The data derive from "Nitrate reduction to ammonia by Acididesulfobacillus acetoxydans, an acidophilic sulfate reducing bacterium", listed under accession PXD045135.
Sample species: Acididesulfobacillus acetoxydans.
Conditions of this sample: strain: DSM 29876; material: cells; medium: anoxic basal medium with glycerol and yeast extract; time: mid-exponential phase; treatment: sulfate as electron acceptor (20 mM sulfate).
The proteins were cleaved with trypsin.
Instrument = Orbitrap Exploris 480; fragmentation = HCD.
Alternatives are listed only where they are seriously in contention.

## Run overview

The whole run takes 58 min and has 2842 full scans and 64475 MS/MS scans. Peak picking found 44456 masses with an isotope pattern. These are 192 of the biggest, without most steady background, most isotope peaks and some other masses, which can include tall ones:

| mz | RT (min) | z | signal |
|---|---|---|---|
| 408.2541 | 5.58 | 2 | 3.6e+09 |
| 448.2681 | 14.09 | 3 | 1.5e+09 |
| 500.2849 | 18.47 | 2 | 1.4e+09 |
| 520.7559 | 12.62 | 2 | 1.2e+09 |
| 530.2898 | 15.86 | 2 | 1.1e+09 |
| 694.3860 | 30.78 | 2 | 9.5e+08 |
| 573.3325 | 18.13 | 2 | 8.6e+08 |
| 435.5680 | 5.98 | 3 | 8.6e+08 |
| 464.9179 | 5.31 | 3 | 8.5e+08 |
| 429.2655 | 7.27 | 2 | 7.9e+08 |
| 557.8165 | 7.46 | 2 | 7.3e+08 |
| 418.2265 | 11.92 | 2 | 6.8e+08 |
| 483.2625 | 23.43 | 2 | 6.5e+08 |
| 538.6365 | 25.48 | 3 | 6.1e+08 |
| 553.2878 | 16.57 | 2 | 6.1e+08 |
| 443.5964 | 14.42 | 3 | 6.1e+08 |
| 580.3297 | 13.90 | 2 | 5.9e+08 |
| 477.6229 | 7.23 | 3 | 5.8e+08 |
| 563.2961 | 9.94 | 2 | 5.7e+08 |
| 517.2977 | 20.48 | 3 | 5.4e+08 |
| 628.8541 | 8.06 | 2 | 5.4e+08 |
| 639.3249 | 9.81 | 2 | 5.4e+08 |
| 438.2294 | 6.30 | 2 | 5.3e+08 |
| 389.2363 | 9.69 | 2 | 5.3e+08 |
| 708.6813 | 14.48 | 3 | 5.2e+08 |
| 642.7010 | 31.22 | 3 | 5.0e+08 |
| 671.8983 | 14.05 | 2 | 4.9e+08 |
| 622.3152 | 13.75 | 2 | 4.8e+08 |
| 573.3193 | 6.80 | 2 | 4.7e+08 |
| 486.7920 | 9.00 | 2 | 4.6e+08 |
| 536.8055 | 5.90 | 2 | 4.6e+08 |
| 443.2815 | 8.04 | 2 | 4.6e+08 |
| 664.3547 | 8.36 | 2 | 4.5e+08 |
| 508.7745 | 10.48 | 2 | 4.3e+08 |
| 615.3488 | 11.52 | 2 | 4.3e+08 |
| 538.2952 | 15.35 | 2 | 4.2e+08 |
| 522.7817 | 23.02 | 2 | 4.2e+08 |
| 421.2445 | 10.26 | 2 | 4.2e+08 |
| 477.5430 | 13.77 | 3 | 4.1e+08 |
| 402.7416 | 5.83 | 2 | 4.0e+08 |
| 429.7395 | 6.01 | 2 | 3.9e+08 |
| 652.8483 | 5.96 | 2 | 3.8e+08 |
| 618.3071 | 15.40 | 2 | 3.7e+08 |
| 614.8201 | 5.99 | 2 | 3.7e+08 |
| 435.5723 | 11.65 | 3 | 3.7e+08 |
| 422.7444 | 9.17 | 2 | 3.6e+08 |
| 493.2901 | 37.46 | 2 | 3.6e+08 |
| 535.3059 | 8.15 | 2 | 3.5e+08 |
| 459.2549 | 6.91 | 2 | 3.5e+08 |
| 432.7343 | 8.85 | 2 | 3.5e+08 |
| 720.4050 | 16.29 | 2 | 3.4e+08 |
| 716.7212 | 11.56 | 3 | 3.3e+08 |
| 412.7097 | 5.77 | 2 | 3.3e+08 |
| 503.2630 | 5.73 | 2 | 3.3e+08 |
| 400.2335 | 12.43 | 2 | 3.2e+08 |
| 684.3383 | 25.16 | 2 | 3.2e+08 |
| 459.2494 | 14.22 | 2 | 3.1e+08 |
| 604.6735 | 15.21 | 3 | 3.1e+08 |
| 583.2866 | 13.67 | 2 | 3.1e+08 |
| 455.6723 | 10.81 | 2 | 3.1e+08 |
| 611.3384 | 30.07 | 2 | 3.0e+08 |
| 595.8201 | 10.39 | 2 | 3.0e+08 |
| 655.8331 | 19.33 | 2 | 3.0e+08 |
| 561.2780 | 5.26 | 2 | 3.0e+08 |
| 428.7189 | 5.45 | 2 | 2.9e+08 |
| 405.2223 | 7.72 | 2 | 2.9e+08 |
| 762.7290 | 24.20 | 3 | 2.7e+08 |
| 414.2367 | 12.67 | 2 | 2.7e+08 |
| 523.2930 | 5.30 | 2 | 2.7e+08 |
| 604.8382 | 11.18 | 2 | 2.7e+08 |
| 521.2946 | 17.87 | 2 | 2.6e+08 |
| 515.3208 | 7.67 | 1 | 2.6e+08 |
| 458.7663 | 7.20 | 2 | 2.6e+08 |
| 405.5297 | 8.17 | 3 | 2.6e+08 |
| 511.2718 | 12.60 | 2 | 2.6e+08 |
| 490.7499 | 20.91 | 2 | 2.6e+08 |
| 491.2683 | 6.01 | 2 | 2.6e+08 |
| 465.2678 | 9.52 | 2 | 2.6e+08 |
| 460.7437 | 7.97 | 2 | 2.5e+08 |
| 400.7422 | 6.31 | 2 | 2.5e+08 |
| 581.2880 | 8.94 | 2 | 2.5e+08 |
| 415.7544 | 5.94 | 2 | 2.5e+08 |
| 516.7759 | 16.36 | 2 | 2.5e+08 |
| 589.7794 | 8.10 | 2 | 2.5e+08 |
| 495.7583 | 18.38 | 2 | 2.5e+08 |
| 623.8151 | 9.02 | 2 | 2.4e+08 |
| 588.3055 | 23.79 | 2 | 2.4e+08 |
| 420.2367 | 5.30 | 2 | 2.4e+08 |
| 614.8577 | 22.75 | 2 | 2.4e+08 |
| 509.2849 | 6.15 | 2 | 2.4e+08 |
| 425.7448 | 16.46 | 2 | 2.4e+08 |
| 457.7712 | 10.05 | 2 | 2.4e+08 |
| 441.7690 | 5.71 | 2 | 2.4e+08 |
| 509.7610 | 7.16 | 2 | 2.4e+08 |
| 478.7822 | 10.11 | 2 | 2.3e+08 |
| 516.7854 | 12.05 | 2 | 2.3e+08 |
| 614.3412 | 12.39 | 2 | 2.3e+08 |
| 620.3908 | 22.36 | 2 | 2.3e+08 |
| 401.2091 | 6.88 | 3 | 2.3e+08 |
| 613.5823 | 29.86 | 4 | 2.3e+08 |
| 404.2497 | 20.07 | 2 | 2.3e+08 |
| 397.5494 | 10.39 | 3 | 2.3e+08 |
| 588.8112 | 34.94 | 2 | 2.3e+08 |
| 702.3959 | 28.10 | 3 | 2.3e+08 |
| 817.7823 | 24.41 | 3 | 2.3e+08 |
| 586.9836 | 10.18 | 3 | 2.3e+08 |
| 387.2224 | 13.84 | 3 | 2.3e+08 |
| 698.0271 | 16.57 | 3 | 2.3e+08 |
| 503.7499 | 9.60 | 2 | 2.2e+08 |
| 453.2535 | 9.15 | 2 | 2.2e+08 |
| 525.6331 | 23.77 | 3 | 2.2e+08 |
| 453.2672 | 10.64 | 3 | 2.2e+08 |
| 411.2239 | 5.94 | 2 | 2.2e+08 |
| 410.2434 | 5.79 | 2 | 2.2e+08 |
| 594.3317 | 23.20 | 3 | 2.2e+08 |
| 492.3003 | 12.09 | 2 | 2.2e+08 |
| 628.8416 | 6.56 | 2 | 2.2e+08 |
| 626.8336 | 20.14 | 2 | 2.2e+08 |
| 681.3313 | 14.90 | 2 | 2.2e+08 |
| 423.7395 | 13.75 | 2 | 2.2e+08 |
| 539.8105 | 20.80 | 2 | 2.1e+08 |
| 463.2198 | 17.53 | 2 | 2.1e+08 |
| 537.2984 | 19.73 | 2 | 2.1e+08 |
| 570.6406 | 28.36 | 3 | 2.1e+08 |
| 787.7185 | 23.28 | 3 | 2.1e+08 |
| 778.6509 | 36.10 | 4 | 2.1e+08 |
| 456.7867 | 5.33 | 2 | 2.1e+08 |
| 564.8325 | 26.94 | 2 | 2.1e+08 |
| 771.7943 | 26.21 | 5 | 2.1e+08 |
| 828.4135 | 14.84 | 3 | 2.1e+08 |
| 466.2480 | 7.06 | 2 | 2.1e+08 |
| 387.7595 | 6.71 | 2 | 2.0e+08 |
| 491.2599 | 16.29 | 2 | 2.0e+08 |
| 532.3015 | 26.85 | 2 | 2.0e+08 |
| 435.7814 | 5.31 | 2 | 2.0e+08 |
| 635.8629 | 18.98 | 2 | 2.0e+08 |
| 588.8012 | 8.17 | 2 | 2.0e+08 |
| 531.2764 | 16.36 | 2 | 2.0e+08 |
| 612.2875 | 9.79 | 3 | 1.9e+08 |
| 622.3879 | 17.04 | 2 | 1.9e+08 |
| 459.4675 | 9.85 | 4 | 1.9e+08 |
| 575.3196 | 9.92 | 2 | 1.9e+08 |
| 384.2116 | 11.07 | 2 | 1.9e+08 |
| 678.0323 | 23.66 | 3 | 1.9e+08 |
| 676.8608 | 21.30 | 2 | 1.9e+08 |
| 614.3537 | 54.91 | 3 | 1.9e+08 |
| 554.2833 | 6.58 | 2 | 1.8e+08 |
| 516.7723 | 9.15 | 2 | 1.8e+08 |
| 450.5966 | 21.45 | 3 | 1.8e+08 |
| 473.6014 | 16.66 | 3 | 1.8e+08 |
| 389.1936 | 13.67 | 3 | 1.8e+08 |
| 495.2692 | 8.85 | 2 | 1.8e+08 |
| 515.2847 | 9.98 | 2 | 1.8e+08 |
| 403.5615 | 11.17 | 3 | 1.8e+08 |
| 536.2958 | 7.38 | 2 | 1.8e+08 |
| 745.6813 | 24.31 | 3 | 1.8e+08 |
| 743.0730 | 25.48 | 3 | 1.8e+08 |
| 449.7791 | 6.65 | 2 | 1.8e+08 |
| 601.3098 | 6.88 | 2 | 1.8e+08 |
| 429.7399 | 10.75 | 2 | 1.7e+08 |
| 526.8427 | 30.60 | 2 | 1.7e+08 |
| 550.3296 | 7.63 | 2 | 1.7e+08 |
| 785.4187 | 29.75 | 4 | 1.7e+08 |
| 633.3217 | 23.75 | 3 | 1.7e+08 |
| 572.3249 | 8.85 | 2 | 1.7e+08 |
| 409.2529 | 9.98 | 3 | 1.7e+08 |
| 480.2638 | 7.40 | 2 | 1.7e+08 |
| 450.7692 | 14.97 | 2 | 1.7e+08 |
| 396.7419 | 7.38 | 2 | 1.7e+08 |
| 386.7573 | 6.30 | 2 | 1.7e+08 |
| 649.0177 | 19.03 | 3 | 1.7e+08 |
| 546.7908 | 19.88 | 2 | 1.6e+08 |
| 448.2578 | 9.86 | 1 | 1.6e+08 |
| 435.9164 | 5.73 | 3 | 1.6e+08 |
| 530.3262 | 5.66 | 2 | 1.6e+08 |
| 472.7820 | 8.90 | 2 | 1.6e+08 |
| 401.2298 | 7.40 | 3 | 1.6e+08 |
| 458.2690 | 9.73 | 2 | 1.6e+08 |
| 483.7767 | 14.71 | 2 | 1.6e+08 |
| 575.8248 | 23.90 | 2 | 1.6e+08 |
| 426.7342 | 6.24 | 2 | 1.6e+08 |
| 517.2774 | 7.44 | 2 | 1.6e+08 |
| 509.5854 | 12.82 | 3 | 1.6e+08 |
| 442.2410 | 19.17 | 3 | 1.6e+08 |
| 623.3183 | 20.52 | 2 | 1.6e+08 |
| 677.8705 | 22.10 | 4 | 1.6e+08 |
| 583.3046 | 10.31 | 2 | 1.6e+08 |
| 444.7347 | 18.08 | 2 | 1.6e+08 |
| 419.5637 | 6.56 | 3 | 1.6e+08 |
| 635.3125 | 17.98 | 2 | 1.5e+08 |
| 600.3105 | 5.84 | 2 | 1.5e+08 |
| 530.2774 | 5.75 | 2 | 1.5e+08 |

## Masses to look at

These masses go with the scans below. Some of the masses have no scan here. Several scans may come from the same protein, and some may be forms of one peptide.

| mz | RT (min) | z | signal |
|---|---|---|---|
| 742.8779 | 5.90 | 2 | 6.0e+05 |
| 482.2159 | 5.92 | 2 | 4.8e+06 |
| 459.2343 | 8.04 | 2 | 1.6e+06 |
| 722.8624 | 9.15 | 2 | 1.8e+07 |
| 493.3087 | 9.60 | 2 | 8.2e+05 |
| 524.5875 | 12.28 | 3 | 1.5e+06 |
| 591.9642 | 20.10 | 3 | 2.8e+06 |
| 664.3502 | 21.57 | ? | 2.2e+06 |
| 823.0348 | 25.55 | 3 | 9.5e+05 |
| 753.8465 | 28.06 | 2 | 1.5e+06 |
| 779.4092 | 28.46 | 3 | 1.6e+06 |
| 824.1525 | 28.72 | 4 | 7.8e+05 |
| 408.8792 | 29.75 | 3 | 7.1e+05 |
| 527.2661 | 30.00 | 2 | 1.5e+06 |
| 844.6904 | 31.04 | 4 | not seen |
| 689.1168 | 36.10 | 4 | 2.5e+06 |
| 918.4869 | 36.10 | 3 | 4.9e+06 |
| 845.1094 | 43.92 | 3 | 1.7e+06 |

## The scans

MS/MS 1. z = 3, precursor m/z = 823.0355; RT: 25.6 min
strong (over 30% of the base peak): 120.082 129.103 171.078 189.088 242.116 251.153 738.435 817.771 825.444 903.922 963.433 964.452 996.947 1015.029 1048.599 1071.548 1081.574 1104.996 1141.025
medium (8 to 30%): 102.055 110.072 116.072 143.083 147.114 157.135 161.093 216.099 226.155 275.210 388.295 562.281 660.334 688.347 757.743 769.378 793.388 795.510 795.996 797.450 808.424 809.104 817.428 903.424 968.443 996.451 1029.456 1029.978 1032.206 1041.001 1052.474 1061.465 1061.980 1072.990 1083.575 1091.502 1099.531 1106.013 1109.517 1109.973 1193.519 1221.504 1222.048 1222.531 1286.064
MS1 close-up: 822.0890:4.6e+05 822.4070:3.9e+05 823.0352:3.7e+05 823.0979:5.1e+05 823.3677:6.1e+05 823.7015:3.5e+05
What it could be: {"STASEGEGYFSM[+15.9949]IKGMDDVNQGK": "strong"}
Fragment assignments: 102.055: imm. E, 120.082: imm. F, 129.103: y1-H2O, 147.114: y1, 161.093: a2, 171.078: b2-H2O, 189.088: b2, 242.116: b3-H2O, 660.334: y6, 903.424: y16^2, 903.922: y16^2 M+1, 963.433: y9, 964.452: y18-CH4SO^2, 996.451: y18^2

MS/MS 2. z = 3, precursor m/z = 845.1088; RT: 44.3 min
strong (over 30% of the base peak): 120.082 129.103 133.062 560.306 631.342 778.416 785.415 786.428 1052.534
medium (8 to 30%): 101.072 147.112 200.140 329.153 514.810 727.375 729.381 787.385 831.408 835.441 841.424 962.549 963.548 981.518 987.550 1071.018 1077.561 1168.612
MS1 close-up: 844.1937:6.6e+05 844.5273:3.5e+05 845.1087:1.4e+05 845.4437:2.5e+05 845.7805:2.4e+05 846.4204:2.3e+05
What it could be: {"AKIASGEQPVFDNVDALFAKLEGN": "strong"}
Fragment assignments: 101.072: imm. Q, 120.082: imm. F, 133.062: y1, 200.140: b2, 560.306: y5, 631.342: y6, 778.416: y7, 785.415: b8, 962.549: y9, 963.548: y9 M+1, 1077.561: y10

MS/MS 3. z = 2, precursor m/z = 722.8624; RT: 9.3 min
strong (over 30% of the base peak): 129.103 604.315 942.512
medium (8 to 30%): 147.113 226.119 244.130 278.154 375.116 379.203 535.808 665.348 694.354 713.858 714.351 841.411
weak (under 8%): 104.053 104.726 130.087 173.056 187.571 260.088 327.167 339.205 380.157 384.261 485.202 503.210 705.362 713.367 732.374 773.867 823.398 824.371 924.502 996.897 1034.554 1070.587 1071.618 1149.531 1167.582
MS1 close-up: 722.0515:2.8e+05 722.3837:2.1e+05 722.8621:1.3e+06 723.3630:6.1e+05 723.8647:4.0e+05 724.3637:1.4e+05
What it could be: {"DGSDKPLQPQTMK": "very strong"}
Fragment assignments: 104.053: imm. M, 129.103: y1-H2O, 130.087: y1-NH3, 147.113: y1, 173.056: b2, 226.119: internal-QP, 244.130: internal-DK, 260.088: b3, 278.154: y2, 327.167: internal-PQT, 339.205: internal-PLQ, 375.116: b4, 379.203: y3, 485.202: b5-H2O, 503.210: b5, 535.808: y9^2, 604.315: y5, 665.348: y12^2, 713.858: precursor-H2O^2, 714.351: precursor-NH3^2, 732.374: y6, 823.398: b8-H2O, 841.411: b8, 924.502: y8-H2O, 942.512: y8

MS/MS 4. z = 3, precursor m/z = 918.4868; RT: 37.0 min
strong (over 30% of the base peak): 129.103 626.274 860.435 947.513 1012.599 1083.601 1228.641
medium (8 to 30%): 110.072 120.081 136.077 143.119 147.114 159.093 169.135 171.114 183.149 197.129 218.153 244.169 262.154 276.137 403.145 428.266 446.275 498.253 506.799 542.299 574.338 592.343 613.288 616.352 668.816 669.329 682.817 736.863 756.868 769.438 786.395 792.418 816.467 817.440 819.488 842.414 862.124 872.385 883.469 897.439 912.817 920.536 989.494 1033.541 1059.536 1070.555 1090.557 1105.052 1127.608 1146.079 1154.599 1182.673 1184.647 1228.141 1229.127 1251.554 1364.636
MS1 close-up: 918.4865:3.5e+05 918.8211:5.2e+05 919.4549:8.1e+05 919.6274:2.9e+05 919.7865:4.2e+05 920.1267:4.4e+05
What it could be: {"GIKFQNGDPLTADDVVYTFNRLAAK": "very strong"}
Fragment assignments: 120.081: imm. F, 129.103: y1-H2O, 136.077: imm. Y, 143.119: a2, 147.114: y1, 171.114: b2, 218.153: y2, 276.137: internal-FQ, 428.266: b4-H2O, 446.275: b4, 542.299: y9^2, 574.338: b5, 613.288: internal-PLTADD, 736.863: b14^2, 786.395: b15^2, 819.488: y7, 842.414: b8-H2O, 860.435: b8, 912.817: precursor-NH3^3, 920.536: y8, 947.513: y17^2, 1033.541: y19^2, 1070.555: b10, 1083.601: y9, 1090.557: y20^2, 1146.079: y21-NH3^2, 1154.599: y21^2, 1182.673: y10, 1228.141: y22^2
Probable second peptide in the scan: TKKDEEEFEDIYTDPVSLMQLPK (3+, m/z 919.12): 244.169: y2, 616.352: y5, 816.467: y7, 1012.599: y9, 1251.554: b10, 1364.636: b11

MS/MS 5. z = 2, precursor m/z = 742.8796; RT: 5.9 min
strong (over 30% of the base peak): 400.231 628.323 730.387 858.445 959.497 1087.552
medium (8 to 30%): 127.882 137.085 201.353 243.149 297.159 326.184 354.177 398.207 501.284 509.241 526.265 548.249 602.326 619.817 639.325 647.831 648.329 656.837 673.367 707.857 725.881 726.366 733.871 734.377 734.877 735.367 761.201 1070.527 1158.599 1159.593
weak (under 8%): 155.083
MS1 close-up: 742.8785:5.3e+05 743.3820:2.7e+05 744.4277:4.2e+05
What it could be: {"ATGPAQTQGATTPQR": "very strong"}
Fragment assignments: 155.083: b2-H2O, 297.159: internal-PAQ, 354.177: internal-GPAQ, 398.207: b5, 400.231: y3, 501.284: y4, 509.241: b6-NH3, 526.265: b6, 602.326: y5, 619.817: y12-NH3^2, 628.323: y12^2, 647.831: y13-H2O^2, 648.329: y13-NH3^2, 656.837: y13^2, 673.367: y6, 730.387: y7, 733.871: precursor-H2O^2, 734.377: precursor-H2O^2 M+1, 734.877: precursor-H2O^2 M+2, 858.445: y8, 959.497: y9, 1070.527: y10-NH3, 1087.552: y10, 1158.599: y11, 1159.593: y11 M+1

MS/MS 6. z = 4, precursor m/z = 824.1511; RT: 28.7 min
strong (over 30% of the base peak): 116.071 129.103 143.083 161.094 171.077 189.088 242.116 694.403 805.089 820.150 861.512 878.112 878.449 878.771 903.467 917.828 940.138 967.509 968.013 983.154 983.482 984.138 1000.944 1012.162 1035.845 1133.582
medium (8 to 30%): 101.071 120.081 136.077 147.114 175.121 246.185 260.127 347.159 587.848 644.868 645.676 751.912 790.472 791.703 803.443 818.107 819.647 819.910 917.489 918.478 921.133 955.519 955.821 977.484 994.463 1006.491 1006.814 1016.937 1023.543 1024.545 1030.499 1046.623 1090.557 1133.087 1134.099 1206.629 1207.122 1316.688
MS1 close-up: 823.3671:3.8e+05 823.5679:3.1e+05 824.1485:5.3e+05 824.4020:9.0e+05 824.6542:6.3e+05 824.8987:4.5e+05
Compared with scan 1, this peptide measures about 826.49 Da heavier. Shared peaks include scan 1's b2 and y1. Moved by the same mass, divided by the ion's charge: that scan's y16^2 to 1316.688 (y25^2 here).
What it could be: {"STASEGEGYFSMIKGMDDVNQGKATTVSGVVK": "very strong"}
Fragment assignments: 101.071: imm. Q, 120.081: imm. F, 129.103: y1-H2O, 136.077: imm. Y, 147.114: y1, 161.094: a2, 171.077: b2-H2O, 189.088: b2, 242.116: b3-H2O, 246.185: y2, 260.127: b3, 347.159: b4, 587.848: y12^2, 644.868: y13^2, 694.403: y14^2, 751.912: y15^2, 790.472: y8, 819.647: precursor-H2O^4, 861.512: y9, 878.112: y25^3, 878.449: y25^3 M+1, 903.467: y18^2, 921.133: y26^3, 940.138: y27^3, 967.509: y19^2, 968.013: y19^2 M+1, 983.154: y28^3, 983.482: y28^3 M+1, 1012.162: y29^3, 1035.845: y30^3, 1046.623: y11, 1133.087: y22^2, 1133.582: y22^2 M+1, 1206.629: y23^2, 1207.122: y23^2 M+1, 1316.688: y25^2

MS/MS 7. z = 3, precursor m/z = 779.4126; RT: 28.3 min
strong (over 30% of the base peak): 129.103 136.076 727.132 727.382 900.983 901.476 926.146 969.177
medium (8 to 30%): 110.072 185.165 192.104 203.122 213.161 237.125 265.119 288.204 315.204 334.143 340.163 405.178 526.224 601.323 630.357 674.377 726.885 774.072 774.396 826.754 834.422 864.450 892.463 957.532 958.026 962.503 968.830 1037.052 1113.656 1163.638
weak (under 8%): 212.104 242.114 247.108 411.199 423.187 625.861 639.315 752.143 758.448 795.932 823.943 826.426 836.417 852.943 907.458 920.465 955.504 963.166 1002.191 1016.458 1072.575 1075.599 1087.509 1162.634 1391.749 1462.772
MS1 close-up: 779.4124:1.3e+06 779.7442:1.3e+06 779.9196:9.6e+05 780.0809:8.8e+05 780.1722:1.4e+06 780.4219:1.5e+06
What it could be: {"YTSALPNQADLSLKPMGTGPFK": "strong"}
Fragment assignments: 129.103: y1-H2O, 136.076: imm. Y, 237.125: a2, 247.108: b2-H2O, 265.119: b2, 334.143: b3-H2O, 340.163: internal-PNQ, 405.178: b4-H2O, 411.199: internal-PNQA, 423.187: b4, 526.224: internal-PNQAD, 639.315: internal-PNQADL, 834.422: y8, 892.463: y17-NH3^2, 1075.599: y10, 1162.634: y11

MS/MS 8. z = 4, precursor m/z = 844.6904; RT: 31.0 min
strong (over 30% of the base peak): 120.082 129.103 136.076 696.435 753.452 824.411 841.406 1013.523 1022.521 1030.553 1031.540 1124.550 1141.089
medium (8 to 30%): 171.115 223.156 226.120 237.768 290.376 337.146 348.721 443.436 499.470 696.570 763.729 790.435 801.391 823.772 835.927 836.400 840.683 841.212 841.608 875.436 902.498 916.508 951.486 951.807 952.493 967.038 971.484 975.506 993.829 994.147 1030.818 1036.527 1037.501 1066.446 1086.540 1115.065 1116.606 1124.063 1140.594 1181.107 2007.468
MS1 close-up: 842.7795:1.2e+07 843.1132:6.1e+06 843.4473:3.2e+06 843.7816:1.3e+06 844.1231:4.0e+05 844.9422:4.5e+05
What it could be: {"DGSDKPLQPQTMKTVTVDTFGVNYGPPEIIK": "strong"}
Fragment assignments: 120.082: imm. F, 129.103: y1-H2O, 136.076: imm. Y, 348.721: y6^2, 696.435: y6, 753.452: y7, 841.406: b8, 916.508: y8, 971.484: b18^2, 975.506: y18^2, 1013.523: y9-NH3, 1030.553: y9, 1086.540: b20-H2O^2, 1115.065: b21-H2O^2, 1124.063: b21^2

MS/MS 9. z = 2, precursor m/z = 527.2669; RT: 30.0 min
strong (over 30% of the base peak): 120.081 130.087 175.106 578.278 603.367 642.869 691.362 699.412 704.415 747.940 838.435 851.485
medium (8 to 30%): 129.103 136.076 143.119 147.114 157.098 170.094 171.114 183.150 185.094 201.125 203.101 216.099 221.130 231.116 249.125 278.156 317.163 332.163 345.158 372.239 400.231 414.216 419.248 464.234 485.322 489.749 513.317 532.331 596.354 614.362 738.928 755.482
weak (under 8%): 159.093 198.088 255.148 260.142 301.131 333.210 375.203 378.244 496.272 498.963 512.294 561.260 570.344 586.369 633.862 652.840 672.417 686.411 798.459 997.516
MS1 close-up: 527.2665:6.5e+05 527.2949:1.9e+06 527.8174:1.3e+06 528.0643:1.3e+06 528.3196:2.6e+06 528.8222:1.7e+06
What it could be: {"GGTFINWMK": "very strong"}
Fragment assignments: 120.081: imm. F, 129.103: y1-H2O, 130.087: y1-NH3, 147.114: y1, 159.093: imm. W, 198.088: b3-H2O, 216.099: b3, 260.142: y2-H2O, 278.156: y2, 345.158: b4-H2O, 375.203: internal-FIN, 414.216: internal-INW, 464.234: y3, 489.749: y8-H2O^2, 578.278: y4, 691.362: y5, 838.435: y6
Probable second peptide in the scan: TTFTALMLR (2+, m/z 527.29): 419.248: y3, 532.331: y4, 603.367: y5, 704.415: y6, 851.485: y7

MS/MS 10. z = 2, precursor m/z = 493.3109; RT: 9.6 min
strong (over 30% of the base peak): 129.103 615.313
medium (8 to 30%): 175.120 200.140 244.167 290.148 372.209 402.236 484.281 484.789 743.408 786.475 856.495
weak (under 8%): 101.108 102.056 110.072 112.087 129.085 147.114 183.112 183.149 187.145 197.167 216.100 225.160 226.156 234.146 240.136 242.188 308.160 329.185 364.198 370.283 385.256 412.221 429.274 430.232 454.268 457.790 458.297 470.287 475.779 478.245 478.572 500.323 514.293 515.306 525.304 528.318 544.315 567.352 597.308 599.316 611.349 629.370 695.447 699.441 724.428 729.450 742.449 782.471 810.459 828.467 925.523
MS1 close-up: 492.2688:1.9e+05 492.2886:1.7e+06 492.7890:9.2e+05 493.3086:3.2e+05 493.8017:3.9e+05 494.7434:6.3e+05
What it could be: {"AKSQITIPK": "very strong"}
Fragment assignments: 101.108: imm. K, 129.103: y1-H2O, 147.114: y1, 183.112: b2-NH3, 200.140: b2, 226.156: y2-H2O, 244.167: y2, 329.185: internal-SQI, 430.232: internal-SQIT, 457.790: y8^2, 458.297: y4, 484.789: precursor-NH3^2, 500.323: a5, 528.318: b5, 611.349: b6-H2O, 629.370: b6, 699.441: y6, 724.428: b7-H2O, 742.449: b7, 786.475: y7

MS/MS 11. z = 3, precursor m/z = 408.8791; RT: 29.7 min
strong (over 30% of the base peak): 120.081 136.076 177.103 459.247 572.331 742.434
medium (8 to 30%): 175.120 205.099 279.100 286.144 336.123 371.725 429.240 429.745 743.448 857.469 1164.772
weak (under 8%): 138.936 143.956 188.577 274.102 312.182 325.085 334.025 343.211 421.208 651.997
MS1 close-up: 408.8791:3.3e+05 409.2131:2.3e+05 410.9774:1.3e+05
What it could be: {"GFYDGLIFHR": "very strong"}
Fragment assignments: 120.081: imm. F, 136.076: imm. Y, 175.120: y1, 177.103: a2, 205.099: b2, 279.100: internal-YD, 286.144: internal-DGL, 312.182: y2, 336.123: internal-YDG, 343.211: y5^2, 371.725: y6^2, 429.240: y7^2, 459.247: y3, 572.331: y4, 742.434: y6, 857.469: y7

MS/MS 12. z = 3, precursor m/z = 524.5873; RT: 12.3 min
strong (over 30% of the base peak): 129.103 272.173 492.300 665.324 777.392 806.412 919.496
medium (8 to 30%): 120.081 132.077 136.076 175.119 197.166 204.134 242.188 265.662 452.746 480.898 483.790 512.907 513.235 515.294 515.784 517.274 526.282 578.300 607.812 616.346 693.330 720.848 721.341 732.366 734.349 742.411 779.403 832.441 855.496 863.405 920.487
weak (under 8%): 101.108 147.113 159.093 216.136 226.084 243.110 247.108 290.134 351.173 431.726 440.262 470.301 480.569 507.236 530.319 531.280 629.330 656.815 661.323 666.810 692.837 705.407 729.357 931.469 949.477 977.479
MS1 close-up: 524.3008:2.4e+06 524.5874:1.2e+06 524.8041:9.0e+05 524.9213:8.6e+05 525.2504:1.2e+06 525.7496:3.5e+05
What it could be: {"NQDYFMKDAAGRR": "very strong"}
Fragment assignments: 101.108: imm. K, 120.081: imm. F, 136.076: imm. Y, 175.119: y1, 226.084: b2-NH3, 243.110: b2, 265.662: y5^2, 452.746: y8^2, 517.274: y9-H2O^2, 526.282: y9^2, 530.319: y5, 607.812: y10^2, 656.815: y11-NH3^2, 665.324: y11^2, 720.848: y12-NH3^2, 729.357: y12^2
Probable second peptide in the scan: KLIDNLM[+15.9949]GK (2+, m/z 524.30): 147.113: y1, 204.134: y2, 242.188: b2, 351.173: y3, 470.301: b4, 578.300: y5, 693.330: y6, 806.412: y7, 919.496: y8

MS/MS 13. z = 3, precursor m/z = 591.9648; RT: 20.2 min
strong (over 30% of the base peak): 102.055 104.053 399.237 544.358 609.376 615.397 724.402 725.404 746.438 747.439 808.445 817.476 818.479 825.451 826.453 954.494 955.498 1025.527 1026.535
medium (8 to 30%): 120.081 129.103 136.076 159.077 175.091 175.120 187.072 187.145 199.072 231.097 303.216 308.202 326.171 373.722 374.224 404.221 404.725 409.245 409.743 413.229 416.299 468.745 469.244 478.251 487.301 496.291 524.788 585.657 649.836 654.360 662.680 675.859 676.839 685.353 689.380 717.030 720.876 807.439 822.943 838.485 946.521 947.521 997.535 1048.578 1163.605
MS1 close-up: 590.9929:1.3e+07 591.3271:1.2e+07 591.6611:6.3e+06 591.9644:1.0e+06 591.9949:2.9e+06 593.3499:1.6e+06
What it could be: {"GEFAANGFDNPLKHTR": "strong"}
Fragment assignments: 102.055: imm. E, 120.081: imm. F, 159.077: a2, 175.120: y1, 187.072: b2, 413.229: y3, 649.836: y11^2, 676.839: y12-NH3^2, 685.353: y12^2, 720.876: y13^2
Probable second peptide in the scan: RIEPLDTEAMAQIRK (3+, m/z 590.99): 303.216: y2, 399.237: b3, 416.299: y3, 496.291: b4, 544.358: y4, 609.376: b5, 615.397: y5, 724.402: b6, 746.438: y6, 817.476: y7, 825.451: b7, 946.521: y8, 954.494: b8, 1025.527: b9

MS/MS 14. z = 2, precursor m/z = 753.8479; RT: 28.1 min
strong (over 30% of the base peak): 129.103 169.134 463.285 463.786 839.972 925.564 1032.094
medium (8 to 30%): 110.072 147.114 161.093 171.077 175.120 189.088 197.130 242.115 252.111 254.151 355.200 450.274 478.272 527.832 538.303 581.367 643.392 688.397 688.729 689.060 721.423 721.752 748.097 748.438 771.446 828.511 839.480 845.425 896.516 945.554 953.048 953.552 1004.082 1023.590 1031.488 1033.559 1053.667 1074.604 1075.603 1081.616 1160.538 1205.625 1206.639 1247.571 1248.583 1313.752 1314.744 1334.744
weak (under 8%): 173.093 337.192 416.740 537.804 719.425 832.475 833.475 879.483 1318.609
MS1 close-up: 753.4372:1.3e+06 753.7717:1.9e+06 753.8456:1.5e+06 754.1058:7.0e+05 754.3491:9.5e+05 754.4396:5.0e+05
What it could be: {"STASEGEGYFSMIK": "strong"}
Fragment assignments: 129.103: y1-H2O, 147.114: y1, 161.093: a2, 171.077: b2-H2O, 189.088: b2, 242.115: b3-H2O, 478.272: y4, 845.425: y7, 1031.488: y9, 1160.538: y10, 1247.571: y11, 1248.583: y11 M+1, 1318.609: y12

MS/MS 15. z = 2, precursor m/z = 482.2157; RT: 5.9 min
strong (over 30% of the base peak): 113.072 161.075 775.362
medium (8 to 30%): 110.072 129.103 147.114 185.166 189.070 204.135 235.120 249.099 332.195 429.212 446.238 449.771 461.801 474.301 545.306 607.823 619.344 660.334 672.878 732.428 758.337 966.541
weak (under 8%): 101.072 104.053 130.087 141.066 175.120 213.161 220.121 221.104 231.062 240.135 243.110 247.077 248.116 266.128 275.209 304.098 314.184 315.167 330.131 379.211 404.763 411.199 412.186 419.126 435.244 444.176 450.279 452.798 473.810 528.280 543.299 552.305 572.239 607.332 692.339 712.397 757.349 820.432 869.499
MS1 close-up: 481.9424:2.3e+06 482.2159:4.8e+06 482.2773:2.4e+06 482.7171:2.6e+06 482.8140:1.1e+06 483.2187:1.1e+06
What it could be: {"GMDDVNQGK": "very strong"}
Fragment assignments: 101.072: imm. Q, 104.053: imm. M, 129.103: y1-H2O, 130.087: y1-NH3, 147.114: y1, 161.075: a2, 189.070: b2, 204.135: y2, 231.062: internal-DD, 243.110: internal-NQ, 247.077: internal-MD, 304.098: b3, 314.184: y3-H2O, 315.167: y3-NH3, 330.131: internal-DDV, 332.195: y3, 419.126: b4, 429.212: y4-NH3, 444.176: internal-DDVN, 446.238: y4, 528.280: y5-NH3, 545.306: y5, 660.334: y6, 757.349: y7-H2O, 758.337: y7-NH3, 775.362: y7
Probable second peptide in the scan: VLQHPHISAGEKK (3+, m/z 481.94): 213.161: b2, 275.209: y2, 619.344: y6, 712.397: b6, 732.428: y7, 966.541: y9

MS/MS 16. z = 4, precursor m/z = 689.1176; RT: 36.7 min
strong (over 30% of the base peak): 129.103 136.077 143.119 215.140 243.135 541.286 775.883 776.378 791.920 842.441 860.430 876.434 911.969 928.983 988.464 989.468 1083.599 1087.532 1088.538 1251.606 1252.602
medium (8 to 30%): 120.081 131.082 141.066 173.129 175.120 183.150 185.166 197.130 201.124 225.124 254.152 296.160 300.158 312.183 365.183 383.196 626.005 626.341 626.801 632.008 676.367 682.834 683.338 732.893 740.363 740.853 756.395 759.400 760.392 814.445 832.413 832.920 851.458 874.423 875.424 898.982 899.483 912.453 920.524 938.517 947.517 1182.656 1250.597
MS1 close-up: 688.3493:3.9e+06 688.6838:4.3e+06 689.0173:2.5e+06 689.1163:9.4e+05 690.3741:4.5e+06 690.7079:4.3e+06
The same neutral mass as scan 4, in a different charge state and at about the same time. Recurring here: that scan's b8, y8, y9, y10 and y17^2.
What it could be: {"GIKFQNGDPLTADDVVYTFNRLAAK": "strong"}
Fragment assignments: 120.081: imm. F, 129.103: y1-H2O, 136.077: imm. Y, 143.119: a2, 201.124: y2-NH3, 383.196: internal-GDPL, 632.008: y17^3, 756.395: y13^2, 791.920: y14^2, 842.441: y15^2, 860.430: b8, 898.982: y16^2, 899.483: y24^3, 920.524: y8, 938.517: y17-H2O^2, 947.517: y17^2, 1083.599: y9, 1182.656: y10
Probable second peptide in the scan: ELASLADLYVNDAFGTAHR (3+, m/z 688.35): 175.120: y1, 243.135: b2, 541.286: y5, 874.423: y8, 988.464: y9, 1087.532: y10, 1250.597: y11

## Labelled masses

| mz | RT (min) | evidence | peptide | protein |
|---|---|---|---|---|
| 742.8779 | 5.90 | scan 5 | ATGPAQTQGATTPQR | Heme-binding protein A (A0A8S0W1P5) |
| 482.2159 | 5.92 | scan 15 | GMDDVNQGK | Heme-binding protein A (A0A8S0W1P5) |
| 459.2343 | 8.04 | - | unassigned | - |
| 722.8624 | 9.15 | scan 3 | DGSDKPLQPQTMK | Peptidyl-prolyl cis-trans isomerase (A0A8S0X3Q0) |
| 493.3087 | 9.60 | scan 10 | AKSQITIPK | Transcriptional regulator, AbrB (A0A8S0XCE1) |
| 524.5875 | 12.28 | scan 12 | NQDYFMKDAAGRR | Heme-binding protein A (A0A8S0W1P5) |
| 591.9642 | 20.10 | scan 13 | GEFAANGFDNPLKHTR | Peptidyl-prolyl cis-trans isomerase (A0A8S0X3Q0) |
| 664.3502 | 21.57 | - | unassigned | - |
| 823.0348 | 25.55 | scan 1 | STASEGEGYFSM[+15.9949]IKGMDDVNQGK | Heme-binding protein A (A0A8S0W1P5) |
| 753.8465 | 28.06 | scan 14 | STASEGEGYFSMIK | Heme-binding protein A (A0A8S0W1P5) |
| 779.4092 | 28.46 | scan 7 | YTSALPNQADLSLKPMGTGPFK | Heme-binding protein A (A0A8S0W1P5) |
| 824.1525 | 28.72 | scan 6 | STASEGEGYFSMIKGMDDVNQGKATTVSGVVK | Heme-binding protein A (A0A8S0W1P5) |
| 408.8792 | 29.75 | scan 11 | GFYDGLIFHR | Peptidyl-prolyl cis-trans isomerase (A0A8S0X3Q0) |
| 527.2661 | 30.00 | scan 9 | GGTFINWMK | Heme-binding protein A (A0A8S0W1P5) |
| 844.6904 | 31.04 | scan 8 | DGSDKPLQPQTMKTVTVDTFGVNYGPPEIIK | Peptidyl-prolyl cis-trans isomerase (A0A8S0X3Q0) |
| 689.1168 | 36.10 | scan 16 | GIKFQNGDPLTADDVVYTFNRLAAK | Heme-binding protein A (A0A8S0W1P5) |
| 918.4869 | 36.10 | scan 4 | GIKFQNGDPLTADDVVYTFNRLAAK | Heme-binding protein A (A0A8S0W1P5) |
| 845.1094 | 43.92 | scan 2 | AKIASGEQPVFDNVDALFAKLEGN | Transcriptional regulator, AbrB (A0A8S0XCE1) |

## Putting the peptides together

- Scans 1, 4, 5, 6, 7, 9, 12, 14, 15 and 16: 9 peptides of Heme-binding protein A (DEACI_0294, A0A8S0W1P5). These scans cover residues 46-69, 131-187, 220-241 and 256-268 of its 574 residues.
- Scans 2 and 10: 2 peptides of Transcriptional regulator, AbrB (DEACI_2905, A0A8S0XCE1). These scans cover residues 7-15 and 63-86 of its 86 residues.
- Scans 3, 8, 11 and 13: 4 peptides of Peptidyl-prolyl cis-trans isomerase (DEACI_0512, A0A8S0X3Q0). These scans cover residues 89-98, 124-139 and 193-223 of its 223 residues.